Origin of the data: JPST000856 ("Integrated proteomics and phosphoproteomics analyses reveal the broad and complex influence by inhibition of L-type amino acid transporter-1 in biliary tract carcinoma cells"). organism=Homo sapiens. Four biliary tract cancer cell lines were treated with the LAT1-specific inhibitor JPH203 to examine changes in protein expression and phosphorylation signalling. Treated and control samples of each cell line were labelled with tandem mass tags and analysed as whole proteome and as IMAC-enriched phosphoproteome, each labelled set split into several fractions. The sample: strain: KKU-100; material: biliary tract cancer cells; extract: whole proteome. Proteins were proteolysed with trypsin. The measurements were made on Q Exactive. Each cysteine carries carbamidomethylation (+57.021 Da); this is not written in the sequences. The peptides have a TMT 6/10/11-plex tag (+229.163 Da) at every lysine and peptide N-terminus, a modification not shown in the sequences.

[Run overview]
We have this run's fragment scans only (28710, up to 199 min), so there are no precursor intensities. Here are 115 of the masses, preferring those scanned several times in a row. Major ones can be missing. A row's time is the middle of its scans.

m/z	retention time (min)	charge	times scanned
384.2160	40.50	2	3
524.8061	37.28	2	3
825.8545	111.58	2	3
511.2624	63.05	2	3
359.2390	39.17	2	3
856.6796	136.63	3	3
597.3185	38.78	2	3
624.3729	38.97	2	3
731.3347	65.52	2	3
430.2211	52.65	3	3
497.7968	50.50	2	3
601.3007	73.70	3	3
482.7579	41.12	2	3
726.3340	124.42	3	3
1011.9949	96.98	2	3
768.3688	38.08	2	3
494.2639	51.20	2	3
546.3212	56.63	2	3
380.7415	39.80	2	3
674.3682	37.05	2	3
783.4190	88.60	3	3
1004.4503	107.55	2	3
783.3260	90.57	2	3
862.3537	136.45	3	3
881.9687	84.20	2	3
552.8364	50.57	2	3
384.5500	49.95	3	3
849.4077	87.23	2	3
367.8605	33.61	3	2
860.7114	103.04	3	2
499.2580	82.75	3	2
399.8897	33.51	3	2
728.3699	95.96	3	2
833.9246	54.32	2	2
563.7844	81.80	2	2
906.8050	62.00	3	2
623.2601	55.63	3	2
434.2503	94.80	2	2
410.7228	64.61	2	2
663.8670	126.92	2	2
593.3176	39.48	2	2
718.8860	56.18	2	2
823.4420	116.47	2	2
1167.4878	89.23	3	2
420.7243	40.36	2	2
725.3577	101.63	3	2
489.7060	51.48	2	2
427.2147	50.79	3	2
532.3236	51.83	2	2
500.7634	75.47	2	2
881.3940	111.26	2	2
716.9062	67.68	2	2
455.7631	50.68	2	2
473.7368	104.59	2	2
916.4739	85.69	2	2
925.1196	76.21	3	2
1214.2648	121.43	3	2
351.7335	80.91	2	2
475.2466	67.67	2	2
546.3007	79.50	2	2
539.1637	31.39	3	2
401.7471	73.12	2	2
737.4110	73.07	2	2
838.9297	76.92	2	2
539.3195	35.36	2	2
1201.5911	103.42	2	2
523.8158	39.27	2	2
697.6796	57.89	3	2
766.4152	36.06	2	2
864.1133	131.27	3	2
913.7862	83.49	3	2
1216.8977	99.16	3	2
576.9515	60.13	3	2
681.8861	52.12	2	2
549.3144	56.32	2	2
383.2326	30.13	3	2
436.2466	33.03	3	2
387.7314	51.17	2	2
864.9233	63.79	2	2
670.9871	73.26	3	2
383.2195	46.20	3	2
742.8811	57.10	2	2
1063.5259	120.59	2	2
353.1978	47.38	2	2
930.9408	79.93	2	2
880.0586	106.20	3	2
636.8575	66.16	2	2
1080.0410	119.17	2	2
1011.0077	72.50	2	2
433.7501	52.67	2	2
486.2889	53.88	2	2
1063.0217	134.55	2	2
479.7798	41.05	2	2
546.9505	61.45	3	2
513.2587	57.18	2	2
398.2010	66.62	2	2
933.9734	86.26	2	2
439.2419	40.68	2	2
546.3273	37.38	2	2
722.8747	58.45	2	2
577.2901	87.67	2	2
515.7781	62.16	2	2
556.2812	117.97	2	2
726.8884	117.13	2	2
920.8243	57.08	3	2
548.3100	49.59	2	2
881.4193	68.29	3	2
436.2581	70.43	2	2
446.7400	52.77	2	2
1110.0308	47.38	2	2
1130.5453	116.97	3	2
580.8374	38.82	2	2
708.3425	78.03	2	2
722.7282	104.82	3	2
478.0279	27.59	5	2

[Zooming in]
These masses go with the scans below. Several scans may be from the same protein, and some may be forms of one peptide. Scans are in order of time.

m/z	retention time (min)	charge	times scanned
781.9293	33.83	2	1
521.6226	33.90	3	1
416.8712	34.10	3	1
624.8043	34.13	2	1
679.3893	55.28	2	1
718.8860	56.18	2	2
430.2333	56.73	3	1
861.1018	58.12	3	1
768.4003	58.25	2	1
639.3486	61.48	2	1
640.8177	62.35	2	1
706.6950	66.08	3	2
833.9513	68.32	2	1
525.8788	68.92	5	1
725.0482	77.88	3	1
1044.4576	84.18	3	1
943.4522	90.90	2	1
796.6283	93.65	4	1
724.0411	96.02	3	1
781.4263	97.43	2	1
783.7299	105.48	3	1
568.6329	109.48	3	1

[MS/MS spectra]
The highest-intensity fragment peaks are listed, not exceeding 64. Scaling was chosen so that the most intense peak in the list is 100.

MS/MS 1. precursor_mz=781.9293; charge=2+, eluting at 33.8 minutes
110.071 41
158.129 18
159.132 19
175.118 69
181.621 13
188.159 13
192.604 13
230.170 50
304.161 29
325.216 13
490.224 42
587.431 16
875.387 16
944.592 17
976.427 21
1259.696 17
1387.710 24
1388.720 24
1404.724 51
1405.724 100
Ions assigned: 175.118 = y1, 230.170 = tag ion, 304.161 = y2, 490.224 = y4, 587.431 = b1, 875.387 = y7, 944.592 = b4, 976.427 = y8, 1259.696 = b7
Possible identities: {"KTQQEGEER": "confident, 99%"}
Protein: Nucleolar protein 14 (NOP14, P78316)

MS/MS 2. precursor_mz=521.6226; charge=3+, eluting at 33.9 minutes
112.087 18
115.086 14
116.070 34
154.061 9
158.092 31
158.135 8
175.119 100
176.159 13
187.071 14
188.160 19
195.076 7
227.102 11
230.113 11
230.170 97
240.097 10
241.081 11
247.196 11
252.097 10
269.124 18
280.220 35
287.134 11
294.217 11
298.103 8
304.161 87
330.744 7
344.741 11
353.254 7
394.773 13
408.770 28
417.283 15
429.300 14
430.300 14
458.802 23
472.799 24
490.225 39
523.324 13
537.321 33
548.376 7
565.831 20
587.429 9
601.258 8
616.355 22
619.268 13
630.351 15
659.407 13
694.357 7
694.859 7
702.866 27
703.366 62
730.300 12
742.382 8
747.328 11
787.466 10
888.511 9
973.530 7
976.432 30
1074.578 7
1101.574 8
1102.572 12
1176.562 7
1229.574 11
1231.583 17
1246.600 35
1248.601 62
The same neutral mass as scan 1, at another charge and at about the same time. The peaks in common include that scan's b1, y1, y2, y4 and y8.
Ions assigned: 112.087 = imm. R-NH3, 158.092 = y1-NH3, 175.119 = y1, 230.170 = tag ion, 287.134 = y2-NH3, 294.217 = b1(2+), 304.161 = y2, 344.741 = b2(2+), 408.770 = b3(2+), 472.799 = b4(2+), 490.225 = y4, 537.321 = b5(2+), 565.831 = b6(2+), 587.429 = b1, 601.258 = y5-H2O, 619.268 = y5, 630.351 = b7(2+), 730.300 = y6-NH3, 747.328 = y6, 976.432 = y8
Possible identities: {"KTQQEGEER": "confident, 99%"}
Protein: Nucleolar protein 14 (NOP14, P78316)

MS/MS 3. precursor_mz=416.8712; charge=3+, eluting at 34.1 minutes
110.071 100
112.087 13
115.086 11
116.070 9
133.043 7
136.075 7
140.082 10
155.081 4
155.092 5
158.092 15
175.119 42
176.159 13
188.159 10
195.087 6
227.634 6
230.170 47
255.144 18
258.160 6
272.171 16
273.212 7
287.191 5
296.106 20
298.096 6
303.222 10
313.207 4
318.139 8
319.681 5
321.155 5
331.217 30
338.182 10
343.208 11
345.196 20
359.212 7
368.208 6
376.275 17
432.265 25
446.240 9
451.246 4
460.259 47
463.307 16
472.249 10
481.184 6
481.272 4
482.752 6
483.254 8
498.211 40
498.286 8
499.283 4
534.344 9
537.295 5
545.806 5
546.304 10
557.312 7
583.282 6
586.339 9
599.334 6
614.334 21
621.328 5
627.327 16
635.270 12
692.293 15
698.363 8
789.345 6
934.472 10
Ions assigned: 110.071 = imm. H, 112.087 = imm. R-NH3, 133.043 = imm. C(cam), 136.075 = imm. Y, 155.081 = internal PG, 158.092 = y1-NH3, 175.119 = y1, 195.087 = internal GH, 230.170 = tag ion, 298.096 = internal HC, 303.222 = a1, 318.139 = y4(2+), 321.155 = y2-NH3, 331.217 = b1, 338.182 = y2, 432.265 = a2, 460.259 = b2, 481.184 = y3-NH3, 498.211 = y3, 557.312 = b3, 586.339 = a4, 614.334 = b4, 635.270 = y4, 692.293 = y5, 789.345 = y6
Possible identities: {"TEPGHCYR": "confident, 99%"}
Protein: Probable ATP-dependent RNA helicase DHX37 (DHX37, Q8IY37)

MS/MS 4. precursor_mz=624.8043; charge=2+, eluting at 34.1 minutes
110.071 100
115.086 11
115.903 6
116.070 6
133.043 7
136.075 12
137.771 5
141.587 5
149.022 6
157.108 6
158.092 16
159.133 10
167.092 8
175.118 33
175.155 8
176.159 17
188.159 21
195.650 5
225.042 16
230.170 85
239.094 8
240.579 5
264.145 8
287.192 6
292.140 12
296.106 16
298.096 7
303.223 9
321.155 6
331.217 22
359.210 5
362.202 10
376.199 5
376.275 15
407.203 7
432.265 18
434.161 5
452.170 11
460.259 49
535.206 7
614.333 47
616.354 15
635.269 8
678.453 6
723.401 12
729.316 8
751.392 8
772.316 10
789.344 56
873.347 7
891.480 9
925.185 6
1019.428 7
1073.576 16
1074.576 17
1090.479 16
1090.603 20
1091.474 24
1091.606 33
The same neutral mass as scan 3, in a different charge state and at about the same time. Shared peaks include scan 3's b1, b2, b4, y1, y4 and y6.
Ions assigned: 110.071 = imm. H, 133.043 = imm. C(cam), 136.075 = imm. Y, 157.108 = y1-H2O, 158.092 = y1-NH3, 175.118 = y1, 230.170 = tag ion, 292.140 = internal PGH, 298.096 = internal HC, 303.223 = a1, 321.155 = y2-NH3, 331.217 = b1, 376.199 = b5(2+), 432.265 = a2, 452.170 = internal PGHC, 460.259 = b2, 614.333 = b4, 635.269 = y4, 723.401 = a5, 751.392 = b5, 772.316 = y6-NH3, 789.344 = y6
Possible identities: {"TEPGHCYR": "probable, 95%"}
Protein: Probable ATP-dependent RNA helicase DHX37 (DHX37, Q8IY37)

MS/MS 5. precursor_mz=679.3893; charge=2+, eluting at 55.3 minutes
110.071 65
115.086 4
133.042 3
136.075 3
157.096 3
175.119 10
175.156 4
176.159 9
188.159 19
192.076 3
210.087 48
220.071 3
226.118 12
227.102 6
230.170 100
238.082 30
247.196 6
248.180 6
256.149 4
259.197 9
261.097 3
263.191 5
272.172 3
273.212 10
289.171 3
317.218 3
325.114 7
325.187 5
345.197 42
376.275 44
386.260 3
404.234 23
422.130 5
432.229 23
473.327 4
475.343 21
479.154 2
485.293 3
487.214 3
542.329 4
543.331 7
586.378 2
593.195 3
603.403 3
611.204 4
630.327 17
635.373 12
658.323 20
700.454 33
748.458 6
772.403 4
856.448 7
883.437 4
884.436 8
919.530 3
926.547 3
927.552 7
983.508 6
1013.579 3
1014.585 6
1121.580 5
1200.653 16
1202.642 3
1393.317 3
Ions assigned: 230.170 = tag ion, 325.187 = internal PQV, 345.197 = b1, 376.275 = y1, 404.234 = a2, 432.229 = b2, 475.343 = y2, 586.378 = y3-NH3, 603.403 = y3, 630.327 = a4, 658.323 = b4, 700.454 = y4, 883.437 = b6, 926.547 = y6, 1013.579 = y7
Possible identities: {"DSPEPQVK": "confident, 99%"}
Protein: Calmin (CLMN, Q96JQ2)

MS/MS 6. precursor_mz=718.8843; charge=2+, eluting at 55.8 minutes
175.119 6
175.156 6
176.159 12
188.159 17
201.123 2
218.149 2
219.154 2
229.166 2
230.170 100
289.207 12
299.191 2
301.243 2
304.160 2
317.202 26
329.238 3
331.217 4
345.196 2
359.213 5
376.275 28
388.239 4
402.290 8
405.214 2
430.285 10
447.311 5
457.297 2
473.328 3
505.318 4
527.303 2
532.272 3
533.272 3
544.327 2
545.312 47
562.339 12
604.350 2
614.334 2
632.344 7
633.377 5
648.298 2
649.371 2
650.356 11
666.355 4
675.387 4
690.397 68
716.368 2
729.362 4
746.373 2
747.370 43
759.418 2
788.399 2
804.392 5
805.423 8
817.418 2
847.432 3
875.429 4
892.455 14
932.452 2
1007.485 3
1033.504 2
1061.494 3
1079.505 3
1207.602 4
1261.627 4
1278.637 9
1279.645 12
Ions assigned: 230.170 = tag ion, 289.207 = a1, 317.202 = b1, 376.275 = y1, 402.290 = a2, 430.285 = b2, 505.318 = y2, 527.303 = b3-H2O, 544.327 = y3-H2O, 545.312 = b3, 562.339 = y3, 604.350 = a4, 614.334 = b4-H2O, 632.344 = b4, 633.377 = y4, 690.397 = y5, 729.362 = b5-H2O, 747.370 = b5, 788.399 = y6-NH3, 804.392 = b6, 805.423 = y6, 847.432 = a7, 875.429 = b7, 892.455 = y7, 932.452 = b8, 1007.485 = y8, 1033.504 = a9, 1061.494 = b9
Possible identities: {"SLDSN[Deamidated]GAGEK": "confident, 99%"}
Protein: Bcl-2-like protein 13 (BCL2L13, Q9BXK5)

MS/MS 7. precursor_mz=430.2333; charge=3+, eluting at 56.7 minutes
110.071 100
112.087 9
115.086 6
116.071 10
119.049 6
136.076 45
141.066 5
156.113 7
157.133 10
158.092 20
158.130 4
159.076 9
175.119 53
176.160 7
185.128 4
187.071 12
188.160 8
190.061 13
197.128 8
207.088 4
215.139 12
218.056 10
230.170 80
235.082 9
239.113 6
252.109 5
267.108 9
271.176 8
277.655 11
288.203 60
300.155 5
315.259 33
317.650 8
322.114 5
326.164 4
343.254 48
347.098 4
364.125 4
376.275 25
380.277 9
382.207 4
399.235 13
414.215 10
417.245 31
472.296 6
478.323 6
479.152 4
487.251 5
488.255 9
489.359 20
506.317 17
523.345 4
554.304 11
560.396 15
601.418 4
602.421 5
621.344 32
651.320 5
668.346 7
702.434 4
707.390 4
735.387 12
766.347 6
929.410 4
Ions assigned: 110.071 = imm. H, 112.087 = imm. R-NH3, 136.076 = imm. Y, 158.092 = y1-NH3, 175.119 = y1, 230.170 = tag ion, 239.113 = internal HE-CO, 252.109 = internal NH, 267.108 = internal HE, 271.176 = y2-NH3, 277.655 = y4(2+), 288.203 = y2, 315.259 = a1, 326.164 = y5-NH3(2+), 343.254 = b1, 399.235 = y3-H2O, 417.245 = y3, 478.323 = a2, 506.317 = b2, 554.304 = y4, 621.344 = b3, 651.320 = y5-NH3, 668.346 = y5, 707.390 = a4, 735.387 = b4, 766.347 = y6-NH3, 929.410 = y7-NH3
Possible identities: {"LYN[Deamidated]NHEIR": "confident, 99%"}
Protein: Heterogeneous nuclear ribonucleoprotein Q (SYNCRIP, O60506)

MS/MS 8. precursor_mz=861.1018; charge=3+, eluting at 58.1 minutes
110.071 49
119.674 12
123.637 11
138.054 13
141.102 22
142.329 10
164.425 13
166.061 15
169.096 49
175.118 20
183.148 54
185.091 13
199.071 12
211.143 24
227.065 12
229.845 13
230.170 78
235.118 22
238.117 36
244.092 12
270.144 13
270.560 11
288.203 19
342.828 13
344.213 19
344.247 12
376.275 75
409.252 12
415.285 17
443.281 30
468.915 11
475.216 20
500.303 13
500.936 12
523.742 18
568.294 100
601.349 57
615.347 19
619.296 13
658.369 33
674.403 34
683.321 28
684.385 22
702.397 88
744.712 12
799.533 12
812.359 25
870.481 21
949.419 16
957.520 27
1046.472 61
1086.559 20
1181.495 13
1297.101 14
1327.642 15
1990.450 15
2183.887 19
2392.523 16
Ions assigned: 110.071 = imm. H, 141.102 = internal PA-CO, 169.096 = internal PA, 175.118 = y1, 183.148 = internal PL-CO, 211.143 = internal PL, 230.170 = tag ion, 235.118 = internal PH, 270.144 = internal TPA, 344.213 = b2, 415.285 = a3, 443.281 = b3, 475.216 = y7(2+), 500.303 = b4, 523.742 = y8(2+), 568.294 = y4, 601.349 = b5, 674.403 = a6, 683.321 = y5, 684.385 = b6-H2O, 702.397 = b6, 812.359 = y6, 870.481 = b8, 949.419 = y7, 957.520 = b9, 1046.472 = y8, 1086.559 = b10, 1327.642 = y11
Possible identities: {"GGVGTTPASEPAPLAPHEDHQQR": "confident, 99%"}
Protein: Calmin (CLMN, Q96JQ2)

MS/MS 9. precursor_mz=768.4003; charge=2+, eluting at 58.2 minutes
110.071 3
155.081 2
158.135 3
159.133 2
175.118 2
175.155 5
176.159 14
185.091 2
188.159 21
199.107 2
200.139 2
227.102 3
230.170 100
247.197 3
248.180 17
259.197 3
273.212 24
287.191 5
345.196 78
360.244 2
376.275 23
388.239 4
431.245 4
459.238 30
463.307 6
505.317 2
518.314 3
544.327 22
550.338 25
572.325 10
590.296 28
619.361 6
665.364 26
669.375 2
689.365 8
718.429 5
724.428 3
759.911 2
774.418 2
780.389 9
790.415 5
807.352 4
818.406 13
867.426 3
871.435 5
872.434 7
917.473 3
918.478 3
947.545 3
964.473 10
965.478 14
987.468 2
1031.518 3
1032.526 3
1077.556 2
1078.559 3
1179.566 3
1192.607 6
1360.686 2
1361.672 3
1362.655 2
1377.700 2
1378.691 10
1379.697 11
Ions assigned: 185.091 = internal PS, 230.170 = tag ion, 345.196 = b1, 376.275 = y1, 431.245 = a2, 459.238 = b2, 463.307 = y2, 544.327 = a3, 550.338 = y3, 572.325 = b3, 665.364 = y4, 669.375 = b4, 780.389 = y5, 867.426 = y6, 871.435 = b6, 964.473 = y7, 1077.556 = y8, 1078.559 = y8+i
Possible identities: {"N[Deamidated]NLPSN[Deamidated]DSSK": "confident, 98%"}
Protein: Nucleolar transcription factor 1 (UBTF, P17480)

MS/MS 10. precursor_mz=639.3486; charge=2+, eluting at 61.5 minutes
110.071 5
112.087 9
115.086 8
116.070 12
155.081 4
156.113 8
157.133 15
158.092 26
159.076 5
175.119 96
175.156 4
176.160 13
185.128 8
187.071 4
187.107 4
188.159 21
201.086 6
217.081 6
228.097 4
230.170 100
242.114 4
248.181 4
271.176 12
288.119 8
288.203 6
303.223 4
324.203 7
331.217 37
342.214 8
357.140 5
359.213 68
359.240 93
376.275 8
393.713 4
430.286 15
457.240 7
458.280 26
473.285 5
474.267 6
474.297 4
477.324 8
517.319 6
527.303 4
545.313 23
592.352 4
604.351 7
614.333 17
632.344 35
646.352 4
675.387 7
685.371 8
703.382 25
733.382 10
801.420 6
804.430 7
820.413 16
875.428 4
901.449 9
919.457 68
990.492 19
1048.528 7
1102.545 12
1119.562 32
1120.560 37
Ions assigned: 112.087 = imm. R-NH3, 157.133 = internal AL-CO, 158.092 = y1-NH3, 159.076 = internal SA, 175.119 = y1, 185.128 = internal AL, 187.071 = internal N[Deamidated]A, 187.107 = internal VS, 217.081 = internal TN[Deamidated], 230.170 = tag ion, 271.176 = y2-NH3, 288.119 = internal ATN[Deamidated], 288.203 = y2, 331.217 = a1, 342.214 = y3-NH3, 359.213 = b1, 359.240 = y3, 430.286 = a2, 457.240 = y4-NH3, 458.280 = b2, 474.267 = y4, 517.319 = a3, 527.303 = b3-H2O, 545.313 = b3, 604.351 = a4, 614.333 = b4-H2O, 632.344 = b4, 646.352 = y6, 675.387 = a5, 685.371 = b5-H2O, 703.382 = b5, 733.382 = y7, 804.430 = b6, 820.413 = y8, 901.449 = b7-H2O, 919.457 = b7, 990.492 = b8
Possible identities: {"EVSSATN[Deamidated]ALR": "confident, 99%"}
Protein: U1 small nuclear ribonucleoprotein A (SNRPA, P09012)

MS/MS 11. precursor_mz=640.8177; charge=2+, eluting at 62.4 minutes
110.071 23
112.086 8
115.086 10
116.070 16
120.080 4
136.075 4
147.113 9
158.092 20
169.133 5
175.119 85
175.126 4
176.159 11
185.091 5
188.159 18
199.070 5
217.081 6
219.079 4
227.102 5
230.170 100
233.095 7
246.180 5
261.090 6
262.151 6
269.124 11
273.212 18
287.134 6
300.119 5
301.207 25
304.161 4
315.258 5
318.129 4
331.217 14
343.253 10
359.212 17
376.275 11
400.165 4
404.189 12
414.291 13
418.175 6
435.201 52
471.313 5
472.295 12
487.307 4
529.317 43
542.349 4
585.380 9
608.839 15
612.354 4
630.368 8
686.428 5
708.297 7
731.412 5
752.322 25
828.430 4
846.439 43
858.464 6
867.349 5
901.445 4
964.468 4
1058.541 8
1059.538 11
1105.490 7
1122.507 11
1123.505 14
Ions assigned: 112.086 = imm. R-NH3, 158.092 = y1-NH3, 175.119 = y1, 199.070 = internal DT-H2O, 217.081 = internal DT, 230.170 = tag ion, 233.095 = internal ME-CO, 261.090 = internal ME, 273.212 = a1, 287.134 = y2-NH3, 300.119 = internal DTT-H2O, 301.207 = b1, 304.161 = y2, 318.129 = internal DTT, 414.291 = b2, 418.175 = y3-NH3, 435.201 = y3, 529.317 = b3, 612.354 = b4-H2O, 630.368 = b4, 731.412 = b5, 752.322 = y6, 828.430 = b6-H2O, 846.439 = b6, 867.349 = y7
Possible identities: {"ALDTTDMER": "probable, 90%"}
Protein: Transcription elongation factor SPT6 (SUPT6H, Q7KZ85)

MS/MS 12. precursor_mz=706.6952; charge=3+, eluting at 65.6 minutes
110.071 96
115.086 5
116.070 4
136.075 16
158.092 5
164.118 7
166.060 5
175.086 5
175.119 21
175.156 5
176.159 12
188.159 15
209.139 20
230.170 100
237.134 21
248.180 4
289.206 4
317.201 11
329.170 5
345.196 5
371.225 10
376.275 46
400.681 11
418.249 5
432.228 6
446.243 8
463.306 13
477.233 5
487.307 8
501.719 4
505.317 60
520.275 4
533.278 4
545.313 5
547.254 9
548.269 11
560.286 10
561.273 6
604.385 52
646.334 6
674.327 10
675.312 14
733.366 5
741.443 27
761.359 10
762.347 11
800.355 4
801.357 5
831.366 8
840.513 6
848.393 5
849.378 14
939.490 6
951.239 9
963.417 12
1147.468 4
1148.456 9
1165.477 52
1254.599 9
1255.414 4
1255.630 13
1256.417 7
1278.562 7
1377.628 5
Ions assigned: 110.071 = imm. H, 209.139 = internal VH-CO, 230.170 = tag ion, 237.134 = internal VH, 289.206 = a1, 317.201 = b1, 371.225 = y4(2+), 376.275 = y1, 418.249 = a2, 446.243 = b2, 487.307 = y2-H2O, 505.317 = y2, 560.286 = b3, 604.385 = y3, 675.312 = b4, 741.443 = y4, 762.347 = b5, 831.366 = b6-H2O, 840.513 = y5, 849.378 = b6, 963.417 = b7, 1147.468 = b9-H2O, 1148.456 = b9-NH3, 1165.477 = b9, 1278.562 = b10, 1377.628 = b11
Possible identities: {"SENN[Deamidated]SSNSDIVHVEK": "likely, 65%", "SEN[Deamidated]NSSNSDIVHVEK": "unlikely, 30%"}
Same sequence; the site is what is uncertain.
Protein: Bcl-2-like protein 13 (BCL2L13, Q9BXK5)

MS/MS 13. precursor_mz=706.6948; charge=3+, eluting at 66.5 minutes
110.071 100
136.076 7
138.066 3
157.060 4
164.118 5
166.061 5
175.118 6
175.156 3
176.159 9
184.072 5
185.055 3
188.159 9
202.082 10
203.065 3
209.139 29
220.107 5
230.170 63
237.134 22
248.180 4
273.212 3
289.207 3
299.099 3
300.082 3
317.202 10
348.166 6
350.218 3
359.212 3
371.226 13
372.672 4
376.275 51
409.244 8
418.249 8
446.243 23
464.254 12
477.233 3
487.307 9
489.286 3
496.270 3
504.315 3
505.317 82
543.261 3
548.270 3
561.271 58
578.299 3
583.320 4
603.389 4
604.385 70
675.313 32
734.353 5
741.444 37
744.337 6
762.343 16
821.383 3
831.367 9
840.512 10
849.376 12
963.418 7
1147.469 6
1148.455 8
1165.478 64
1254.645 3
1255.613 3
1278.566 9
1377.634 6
Ions assigned: 110.071 = imm. H, 184.072 = internal NS-H2O, 185.055 = internal SD-H2O, 202.082 = internal NS, 203.065 = internal SD, 209.139 = internal VH-CO, 230.170 = tag ion, 237.134 = internal VH, 289.207 = a1, 317.202 = b1, 350.218 = internal IVH, 371.226 = y4(2+), 376.275 = y1, 418.249 = a2, 446.243 = b2, 487.307 = y2-H2O, 505.317 = y2, 543.261 = b3-H2O, 561.271 = b3, 604.385 = y3, 675.313 = b4, 734.353 = a5, 741.444 = y4, 744.337 = b5-H2O, 762.343 = b5, 821.383 = a6, 831.367 = b6-H2O, 840.512 = y5, 849.376 = b6, 963.418 = b7, 1147.469 = b9-H2O, 1148.455 = b9-NH3, 1165.478 = b9, 1278.566 = b10, 1377.634 = b11
Possible identities: {"SEN[Deamidated]NSSNSDIVHVEK": "confident, 99%"}
Protein: Bcl-2-like protein 13 (BCL2L13, Q9BXK5)

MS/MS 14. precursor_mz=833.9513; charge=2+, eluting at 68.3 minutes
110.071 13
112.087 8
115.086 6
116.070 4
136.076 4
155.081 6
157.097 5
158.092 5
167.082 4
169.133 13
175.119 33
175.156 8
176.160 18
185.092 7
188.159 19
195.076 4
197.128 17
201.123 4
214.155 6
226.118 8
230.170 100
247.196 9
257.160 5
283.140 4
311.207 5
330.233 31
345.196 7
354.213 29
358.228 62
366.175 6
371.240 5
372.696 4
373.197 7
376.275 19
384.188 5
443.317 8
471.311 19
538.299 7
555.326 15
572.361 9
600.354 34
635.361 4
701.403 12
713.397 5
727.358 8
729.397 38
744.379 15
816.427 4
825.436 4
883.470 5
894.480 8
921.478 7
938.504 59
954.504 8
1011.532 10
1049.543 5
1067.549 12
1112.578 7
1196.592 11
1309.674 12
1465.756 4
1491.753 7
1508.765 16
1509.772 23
Ions assigned: 112.087 = imm. R-NH3, 155.081 = internal PG, 157.097 = internal PS-CO, 158.092 = y1-NH3, 167.082 = internal PS-H2O, 169.133 = internal PV-CO, 175.119 = y1, 185.092 = internal PS, 197.128 = internal PV, 226.118 = internal PGA, 230.170 = tag ion, 257.160 = y2-NH3, 283.140 = internal PGAG, 330.233 = a1, 354.213 = y3-NH3, 358.228 = b1, 371.240 = y3, 384.188 = internal PGAGT, 443.317 = a2, 471.311 = b2, 538.299 = y5-NH3, 555.326 = y5, 572.361 = a3, 600.354 = b3, 701.403 = a4, 713.397 = y7, 729.397 = b4, 825.436 = parent-NH3(2+), 883.470 = b6, 921.478 = y10-NH3, 938.504 = y10, 954.504 = b7, 1011.532 = b8, 1049.543 = y11-H2O, 1067.549 = y11, 1112.578 = b9, 1196.592 = y12, 1309.674 = y13
Possible identities: {"QLEEPGAGTPSPVR": "confident, 99%"}
Protein: Isoform 2 of 28S rRNA (cytosine-C(5))-methyltransferase (NSUN5, Q96P11-2) (or a close relative)

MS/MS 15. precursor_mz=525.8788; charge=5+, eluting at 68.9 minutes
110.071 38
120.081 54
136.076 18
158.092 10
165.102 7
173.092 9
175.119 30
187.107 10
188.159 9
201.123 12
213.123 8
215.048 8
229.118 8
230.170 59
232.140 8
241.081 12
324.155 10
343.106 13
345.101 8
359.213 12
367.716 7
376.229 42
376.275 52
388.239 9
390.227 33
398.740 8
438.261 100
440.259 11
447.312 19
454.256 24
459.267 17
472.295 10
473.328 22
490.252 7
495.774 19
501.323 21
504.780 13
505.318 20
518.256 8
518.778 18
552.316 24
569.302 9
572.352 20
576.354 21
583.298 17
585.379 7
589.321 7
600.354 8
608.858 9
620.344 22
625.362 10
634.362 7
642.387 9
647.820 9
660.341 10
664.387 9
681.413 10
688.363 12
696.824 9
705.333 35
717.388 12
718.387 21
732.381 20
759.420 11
Ions assigned: 110.071 = imm. H, 201.123 = internal DI-CO, 229.118 = internal DI, 230.170 = tag ion, 376.275 = y1, 390.227 = b4(2+), 438.261 = y5(2+), 454.256 = b5(2+), 495.774 = y6(2+), 505.318 = y2, 518.778 = b6(2+), 552.316 = y7(2+), 583.298 = b7(2+), 608.858 = y8(2+), 620.344 = y3, 625.362 = b3-NH3, 642.387 = b3, 647.820 = b8(2+), 696.824 = b9-NH3(2+), 705.333 = b9(2+), 759.420 = y4-NH3
Possible identities: {"RQQHQEEEDILDVRDEK": "confident, 99%"}
Protein: G patch domain-containing protein 4 (GPATCH4, Q5T3I0)

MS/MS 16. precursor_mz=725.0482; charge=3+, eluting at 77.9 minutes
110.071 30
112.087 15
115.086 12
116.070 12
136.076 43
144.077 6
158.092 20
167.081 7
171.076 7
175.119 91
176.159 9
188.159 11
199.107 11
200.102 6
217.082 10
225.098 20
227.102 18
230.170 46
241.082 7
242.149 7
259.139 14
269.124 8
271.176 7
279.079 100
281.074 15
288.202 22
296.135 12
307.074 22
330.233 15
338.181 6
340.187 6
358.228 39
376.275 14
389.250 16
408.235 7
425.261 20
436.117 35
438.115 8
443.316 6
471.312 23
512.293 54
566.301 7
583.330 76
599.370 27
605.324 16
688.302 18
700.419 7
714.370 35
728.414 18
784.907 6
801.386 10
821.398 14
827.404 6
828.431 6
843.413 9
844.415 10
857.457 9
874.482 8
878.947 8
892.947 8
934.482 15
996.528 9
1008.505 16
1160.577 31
Ions assigned: 112.087 = imm. R-NH3, 158.092 = y1-NH3, 175.119 = y1, 230.170 = tag ion, 259.139 = y2-NH3, 330.233 = a1, 340.187 = internal PEL, 358.228 = b1, 389.250 = y3, 443.316 = a2, 471.312 = b2, 599.370 = b3, 605.324 = y5, 700.419 = a4, 728.414 = b4, 784.907 = b11(2+), 821.398 = y7, 828.431 = b12(2+), 857.457 = b5, 892.947 = b13(2+), 934.482 = y8, 996.528 = b6-NH3, 1160.577 = y10
Possible identities: {"QLQEERPELSESELTR": "confident, 99%"}
Protein: Nucleolar transcription factor 1 (UBTF, P17480)

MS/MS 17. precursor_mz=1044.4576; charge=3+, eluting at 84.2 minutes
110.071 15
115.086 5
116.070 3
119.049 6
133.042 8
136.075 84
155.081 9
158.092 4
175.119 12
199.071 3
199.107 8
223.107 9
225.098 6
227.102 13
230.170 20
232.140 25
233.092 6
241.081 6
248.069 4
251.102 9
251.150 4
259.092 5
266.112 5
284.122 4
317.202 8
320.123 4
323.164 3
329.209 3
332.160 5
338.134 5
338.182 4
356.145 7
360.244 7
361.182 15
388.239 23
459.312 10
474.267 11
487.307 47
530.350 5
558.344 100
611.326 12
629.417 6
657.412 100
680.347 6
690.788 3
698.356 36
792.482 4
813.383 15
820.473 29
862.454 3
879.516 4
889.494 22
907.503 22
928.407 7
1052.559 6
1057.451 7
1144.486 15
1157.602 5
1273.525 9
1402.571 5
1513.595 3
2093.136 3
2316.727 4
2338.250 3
Ions assigned: 110.071 = imm. H, 133.042 = imm. C(cam), 136.075 = imm. Y, 155.081 = internal GP, 158.092 = y1-NH3, 175.119 = y1, 199.107 = internal PE-CO, 223.107 = internal YS-CO, 225.098 = internal SH, 227.102 = internal PE, 230.170 = tag ion, 232.140 = y2, 233.092 = internal YS-H2O, 241.081 = internal EE-H2O, 248.069 = internal SC, 251.102 = internal YS, 251.150 = internal HL, 259.092 = internal EE, 266.112 = internal EGP-H2O, 284.122 = internal EGP, 317.202 = b1, 320.123 = internal SYS-H2O, 338.134 = internal SYS, 338.182 = internal SHL, 356.145 = internal PEE, 360.244 = a2, 361.182 = y3, 388.239 = b2, 459.312 = a3, 474.267 = y4, 487.307 = b3, 530.350 = a4, 558.344 = b4, 611.326 = y5, 629.417 = a5, 657.412 = b5, 680.347 = y6-H2O, 698.356 = y6, 792.482 = a6, 813.383 = y7, 820.473 = b6, 879.516 = a7, 889.494 = b7-H2O, 907.503 = b7, 928.407 = y8, 1052.559 = b8-H2O, 1057.451 = y9, 1144.486 = y10, 1157.602 = b9, 1273.525 = y11, 1402.571 = y12, 1513.595 = y13-H2O
Possible identities: {"SAVAVYSYSCEGPEEESEDDSHLEGR": "confident, 99%"}
Protein: Alpha-ketoglutarate-dependent dioxygenase FTO (FTO, Q9C0B1)

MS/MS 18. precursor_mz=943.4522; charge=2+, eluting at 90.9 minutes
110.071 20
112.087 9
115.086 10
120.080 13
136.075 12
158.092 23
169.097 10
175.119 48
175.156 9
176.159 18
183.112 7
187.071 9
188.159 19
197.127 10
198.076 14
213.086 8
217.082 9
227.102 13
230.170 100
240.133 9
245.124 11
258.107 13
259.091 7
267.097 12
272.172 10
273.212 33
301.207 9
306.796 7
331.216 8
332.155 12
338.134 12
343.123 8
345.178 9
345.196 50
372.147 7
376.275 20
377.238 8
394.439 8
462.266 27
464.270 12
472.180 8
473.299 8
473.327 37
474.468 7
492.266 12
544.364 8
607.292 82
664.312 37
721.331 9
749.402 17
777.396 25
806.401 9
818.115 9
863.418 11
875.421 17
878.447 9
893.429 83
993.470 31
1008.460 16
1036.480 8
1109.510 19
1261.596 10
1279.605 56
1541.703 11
Ions assigned: 112.087 = imm. R-NH3, 120.080 = imm. F, 158.092 = y1-NH3, 175.119 = y1, 187.071 = internal GE, 217.082 = internal TD, 230.170 = tag ion, 245.124 = y2-NH3, 258.107 = internal AGE, 332.155 = y3-NH3, 345.196 = b1, 462.266 = y4, 464.270 = a2, 492.266 = b2, 607.292 = b3, 664.312 = b4, 749.402 = a5, 777.396 = b5, 806.401 = y8, 875.421 = y9-H2O, 878.447 = b6, 893.429 = y9, 993.470 = b7, 1008.460 = y10, 1109.510 = y11, 1261.596 = y13-H2O, 1279.605 = y13, 1541.703 = y15
Possible identities: {"DFDGLTDSSAGELSSR": "confident, 99%"}
Protein: Kinesin-like protein KIF13A (KIF13A, Q9H1H9)

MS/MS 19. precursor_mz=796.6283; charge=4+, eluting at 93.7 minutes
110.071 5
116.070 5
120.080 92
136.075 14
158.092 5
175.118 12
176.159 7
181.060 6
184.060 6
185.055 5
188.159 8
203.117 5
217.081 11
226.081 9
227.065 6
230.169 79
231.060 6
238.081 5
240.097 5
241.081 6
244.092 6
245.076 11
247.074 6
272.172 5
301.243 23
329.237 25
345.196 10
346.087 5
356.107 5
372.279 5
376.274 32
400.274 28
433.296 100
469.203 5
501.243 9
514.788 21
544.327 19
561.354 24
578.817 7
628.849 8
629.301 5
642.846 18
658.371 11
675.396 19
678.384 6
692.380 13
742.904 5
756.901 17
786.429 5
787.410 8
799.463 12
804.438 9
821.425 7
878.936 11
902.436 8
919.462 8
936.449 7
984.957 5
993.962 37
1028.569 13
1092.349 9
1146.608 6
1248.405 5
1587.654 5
Ions assigned: 120.080 = imm. F, 136.075 = imm. Y, 217.081 = internal ED-CO, 227.065 = internal ED-H2O, 230.169 = tag ion, 231.060 = internal DD, 244.092 = internal DQ, 245.076 = internal ED, 247.074 = internal MD, 301.243 = a1, 329.237 = b1, 346.087 = internal DDD, 372.279 = a2, 376.274 = y1, 400.274 = b2, 433.296 = y2, 469.203 = internal PDQQ, 514.788 = b7(2+), 544.327 = y3-NH3, 561.354 = y3, 578.817 = b8(2+), 629.301 = internal PYRPD, 642.846 = b9(2+), 658.371 = y4-NH3, 675.396 = y4, 692.380 = b10(2+), 756.901 = b11(2+), 786.429 = y5-H2O, 787.410 = y5-NH3, 799.463 = b5-NH3, 804.438 = y5, 821.425 = b12(2+), 878.936 = b13(2+), 902.436 = y6-NH3, 919.462 = y6, 936.449 = b14(2+), 984.957 = b15-H2O(2+), 993.962 = b15(2+), 1028.569 = b7
Possible identities: {"VAPYRPDQQVEEDDDFMDENQGK": "confident, 99%"}
Protein: Transcription elongation factor SPT6 (SUPT6H, Q7KZ85)

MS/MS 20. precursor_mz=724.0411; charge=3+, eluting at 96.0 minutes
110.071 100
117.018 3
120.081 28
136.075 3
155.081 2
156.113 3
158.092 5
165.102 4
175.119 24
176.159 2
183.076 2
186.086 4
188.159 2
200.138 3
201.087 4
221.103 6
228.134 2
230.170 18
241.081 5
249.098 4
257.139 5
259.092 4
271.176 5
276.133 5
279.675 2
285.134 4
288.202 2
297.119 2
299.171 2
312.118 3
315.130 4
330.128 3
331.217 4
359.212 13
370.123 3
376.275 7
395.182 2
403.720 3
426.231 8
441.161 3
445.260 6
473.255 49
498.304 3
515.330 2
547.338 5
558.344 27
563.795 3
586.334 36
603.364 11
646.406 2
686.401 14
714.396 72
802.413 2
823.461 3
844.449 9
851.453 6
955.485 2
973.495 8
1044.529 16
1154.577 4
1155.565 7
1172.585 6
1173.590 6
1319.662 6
Ions assigned: 110.071 = imm. H, 120.081 = imm. F, 158.092 = y1-NH3, 175.119 = y1, 183.076 = internal AE-H2O, 186.086 = internal AN, 200.138 = internal NI-CO, 201.087 = internal AE, 228.134 = internal NI, 230.170 = tag ion, 241.081 = internal EE-H2O, 257.139 = internal HF-CO, 259.092 = internal EE, 271.176 = y2-NH3, 276.133 = internal FQ, 285.134 = internal HF, 288.202 = y2, 297.119 = internal EAN-H2O, 299.171 = internal ANL, 312.118 = internal AEE-H2O, 315.130 = internal EAN, 330.128 = internal AEE, 331.217 = a1, 359.212 = b1, 426.231 = b5(2+), 445.260 = a2, 473.255 = b2, 498.304 = y4-NH3, 515.330 = y4, 558.344 = a3, 563.795 = b7(2+), 586.334 = b3, 686.401 = a4, 714.396 = b4, 823.461 = a5, 844.449 = y7, 851.453 = b5, 955.485 = y8-H2O, 973.495 = y8, 1044.529 = y9, 1154.577 = y10-H2O, 1155.565 = y10-NH3, 1172.585 = y10, 1173.590 = y10+i, 1319.662 = y11
Possible identities: {"ENIQHFQAEEEANLLR": "confident, 99%"}
Protein: Serine/threonine-protein kinase TAO1 (TAOK1, Q7L7X3)

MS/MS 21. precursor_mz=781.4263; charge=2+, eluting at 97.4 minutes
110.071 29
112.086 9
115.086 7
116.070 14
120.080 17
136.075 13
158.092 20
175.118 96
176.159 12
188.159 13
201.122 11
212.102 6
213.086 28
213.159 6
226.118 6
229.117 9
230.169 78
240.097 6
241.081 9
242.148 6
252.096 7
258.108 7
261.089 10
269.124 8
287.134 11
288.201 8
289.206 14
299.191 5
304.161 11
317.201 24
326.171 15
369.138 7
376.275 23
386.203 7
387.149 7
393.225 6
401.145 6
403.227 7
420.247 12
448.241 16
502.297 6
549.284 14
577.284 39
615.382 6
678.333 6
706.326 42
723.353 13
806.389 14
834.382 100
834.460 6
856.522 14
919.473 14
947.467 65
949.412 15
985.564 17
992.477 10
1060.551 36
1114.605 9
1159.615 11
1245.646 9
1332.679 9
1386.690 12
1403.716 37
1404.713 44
Ions assigned: 112.086 = imm. R-NH3, 158.092 = y1-NH3, 175.118 = y1, 201.122 = internal VE-CO, 213.159 = internal LV, 229.117 = internal VE, 230.169 = tag ion, 240.097 = internal EQ-H2O, 242.148 = internal QL, 258.108 = internal EQ, 261.089 = internal ME, 287.134 = y2-NH3, 289.206 = a1, 299.191 = y5-H2O(2+), 304.161 = y2, 317.201 = b1, 369.138 = internal EEQ-H2O, 386.203 = y3-NH3, 387.149 = internal EEQ, 403.227 = y3, 420.247 = a2, 448.241 = b2, 502.297 = y4, 549.284 = a3, 577.284 = b3, 615.382 = y5, 678.333 = a4, 706.326 = b4, 806.389 = a5, 834.382 = b5, 856.522 = y7, 919.473 = a6, 947.467 = b6, 985.564 = y8, 1060.551 = b7, 1114.605 = y9, 1159.615 = b8, 1245.646 = y10
Possible identities: {"SMEEQLLVVER": "confident, 99%"}
Protein: Nucleolar protein 14 (NOP14, P78316)

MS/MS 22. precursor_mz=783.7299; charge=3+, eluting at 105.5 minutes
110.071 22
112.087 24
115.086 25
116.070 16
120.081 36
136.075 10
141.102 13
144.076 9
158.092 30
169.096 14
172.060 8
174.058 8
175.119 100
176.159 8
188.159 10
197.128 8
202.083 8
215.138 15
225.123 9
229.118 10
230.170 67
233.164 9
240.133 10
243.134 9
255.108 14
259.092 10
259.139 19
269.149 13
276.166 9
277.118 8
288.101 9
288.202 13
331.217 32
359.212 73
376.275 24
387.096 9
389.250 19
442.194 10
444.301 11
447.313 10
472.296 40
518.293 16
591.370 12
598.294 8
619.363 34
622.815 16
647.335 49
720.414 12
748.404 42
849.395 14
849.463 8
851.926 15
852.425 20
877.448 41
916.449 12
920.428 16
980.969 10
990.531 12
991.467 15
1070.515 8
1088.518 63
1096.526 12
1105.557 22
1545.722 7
Ions assigned: 112.087 = imm. R-NH3, 120.081 = imm. F, 141.102 = internal PA-CO, 158.092 = y1-NH3, 169.096 = internal PA, 175.119 = y1, 197.128 = internal LT-H2O, 215.138 = internal LT, 225.123 = internal EL-H2O, 229.118 = internal LD, 230.170 = tag ion, 240.133 = internal PAA, 243.134 = internal EL, 259.092 = internal EE, 259.139 = y2-NH3, 276.166 = y2, 277.118 = internal FE, 331.217 = a1, 359.212 = b1, 389.250 = y3, 442.194 = internal PAASD, 444.301 = a2, 472.296 = b2, 518.293 = y4, 591.370 = a3, 619.363 = b3, 622.815 = y11(2+), 647.335 = y5, 720.414 = a4, 748.404 = b4, 849.395 = y7, 851.926 = b13(2+), 852.425 = b13(2+)+i, 877.448 = b5, 916.449 = b14(2+), 920.428 = y8, 980.969 = b15(2+), 990.531 = b6, 991.467 = y9, 1070.515 = y10-H2O, 1088.518 = y10, 1105.557 = b7
Possible identities: {"ELFEELDRPAASDEELTR": "confident, 99%"}
Protein: Probable ATP-dependent RNA helicase DHX37 (DHX37, Q8IY37)

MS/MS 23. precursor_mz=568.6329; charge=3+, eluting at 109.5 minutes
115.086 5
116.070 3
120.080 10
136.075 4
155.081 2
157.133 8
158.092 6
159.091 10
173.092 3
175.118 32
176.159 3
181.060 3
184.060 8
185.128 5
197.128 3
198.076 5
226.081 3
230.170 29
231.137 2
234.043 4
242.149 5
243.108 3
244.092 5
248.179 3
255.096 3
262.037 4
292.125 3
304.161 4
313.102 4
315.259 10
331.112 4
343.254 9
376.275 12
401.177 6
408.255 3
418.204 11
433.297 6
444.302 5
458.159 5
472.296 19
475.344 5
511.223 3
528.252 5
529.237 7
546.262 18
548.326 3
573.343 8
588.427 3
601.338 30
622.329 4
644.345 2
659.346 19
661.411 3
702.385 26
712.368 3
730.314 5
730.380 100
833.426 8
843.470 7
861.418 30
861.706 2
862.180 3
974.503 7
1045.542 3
Ions assigned: 157.133 = internal LA-CO, 158.092 = y1-NH3, 175.118 = y1, 185.128 = internal LA, 226.081 = internal NE-H2O, 230.170 = tag ion, 242.149 = internal LQ, 243.108 = internal QN, 244.092 = internal NE, 304.161 = y2, 315.259 = a1, 343.254 = b1, 401.177 = y3-NH3, 418.204 = y3, 444.302 = a2, 472.296 = b2, 528.252 = y4-H2O, 529.237 = y4-NH3, 546.262 = y4, 573.343 = a3, 601.338 = b3, 659.346 = y5, 702.385 = a4, 712.368 = b4-H2O, 730.380 = b4, 833.426 = a5, 843.470 = y7, 861.418 = b5, 974.503 = b6, 1045.542 = b7
Possible identities: {"IEEEMLALQNER": "confident, 99%"}
Protein: Serine/threonine-protein kinase TAO1 (TAOK1, Q7L7X3)

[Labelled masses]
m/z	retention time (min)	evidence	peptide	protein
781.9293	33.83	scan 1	KTQQEGEER	NOP14
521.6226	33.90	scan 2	KTQQEGEER	NOP14
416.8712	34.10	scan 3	TEPGHCYR	DHX37
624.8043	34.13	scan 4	TEPGHCYR	DHX37
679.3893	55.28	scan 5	DSPEPQVK	CLMN
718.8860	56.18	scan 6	SLDSN[Deamidated]GAGEK	BCL2L13
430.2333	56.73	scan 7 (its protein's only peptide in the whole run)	LYN[Deamidated]NHEIR	SYNCRIP (rests on one peptide)
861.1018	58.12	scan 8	GGVGTTPASEPAPLAPHEDHQQR	CLMN
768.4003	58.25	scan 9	N[Deamidated]NLPSN[Deamidated]DSSK	UBTF
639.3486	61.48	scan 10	EVSSATN[Deamidated]ALR	SNRPA
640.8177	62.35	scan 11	ALDTTDMER	SUPT6H
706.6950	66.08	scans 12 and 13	SEN[Deamidated]NSSNSDIVHVEK	BCL2L13
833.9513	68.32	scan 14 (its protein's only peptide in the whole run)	QLEEPGAGTPSPVR	NSUN5 (or a close relative) (rests on one peptide)
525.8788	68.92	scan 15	RQQHQEEEDILDVRDEK	GPATCH4
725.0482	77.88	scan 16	QLQEERPELSESELTR	UBTF
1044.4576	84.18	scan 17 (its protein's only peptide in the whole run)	SAVAVYSYSCEGPEEESEDDSHLEGR	FTO (rests on one peptide)
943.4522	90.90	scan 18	DFDGLTDSSAGELSSR	KIF13A
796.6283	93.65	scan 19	VAPYRPDQQVEEDDDFMDENQGK	SUPT6H
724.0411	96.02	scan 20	ENIQHFQAEEEANLLR	TAOK1
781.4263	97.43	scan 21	SMEEQLLVVER	NOP14
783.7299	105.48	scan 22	ELFEELDRPAASDEELTR	DHX37
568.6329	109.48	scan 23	IEEEMLALQNER	TAOK1

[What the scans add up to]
- Scans 1, 2 and 21: 2 peptides of Nucleolar protein 14 (NOP14, P78316). These scans cover residues 175-183 and 443-453 of its 857 residues.
- Scans 3, 4 and 22: 2 peptides of Probable ATP-dependent RNA helicase DHX37 (DHX37, Q8IY37). These scans cover residues 675-682 and 811-828 of its 1157 residues.
- Scans 5 and 8: 2 peptides of Calmin (CLMN, Q96JQ2). These scans cover residues 618-625 and 803-825 of its 1002 residues.
- Scans 6, 12 and 13: 2 peptides of Bcl-2-like protein 13 (BCL2L13, Q9BXK5). These scans cover residues 288-312 of its 485 residues.
- Scans 9 and 16: 2 peptides of Nucleolar transcription factor 1 (UBTF, P17480). These scans cover residues 36-45 and 424-439 of its 764 residues.
- Scans 11 and 19: 2 peptides of Transcription elongation factor SPT6 (SUPT6H, Q7KZ85). These scans cover residues 442-450 and 755-777 of its 1726 residues.
- Scans 20 and 23: 2 peptides of Serine/threonine-protein kinase TAO1 (TAOK1, Q7L7X3). These scans cover residues 590-605 and 849-860 of its 1001 residues.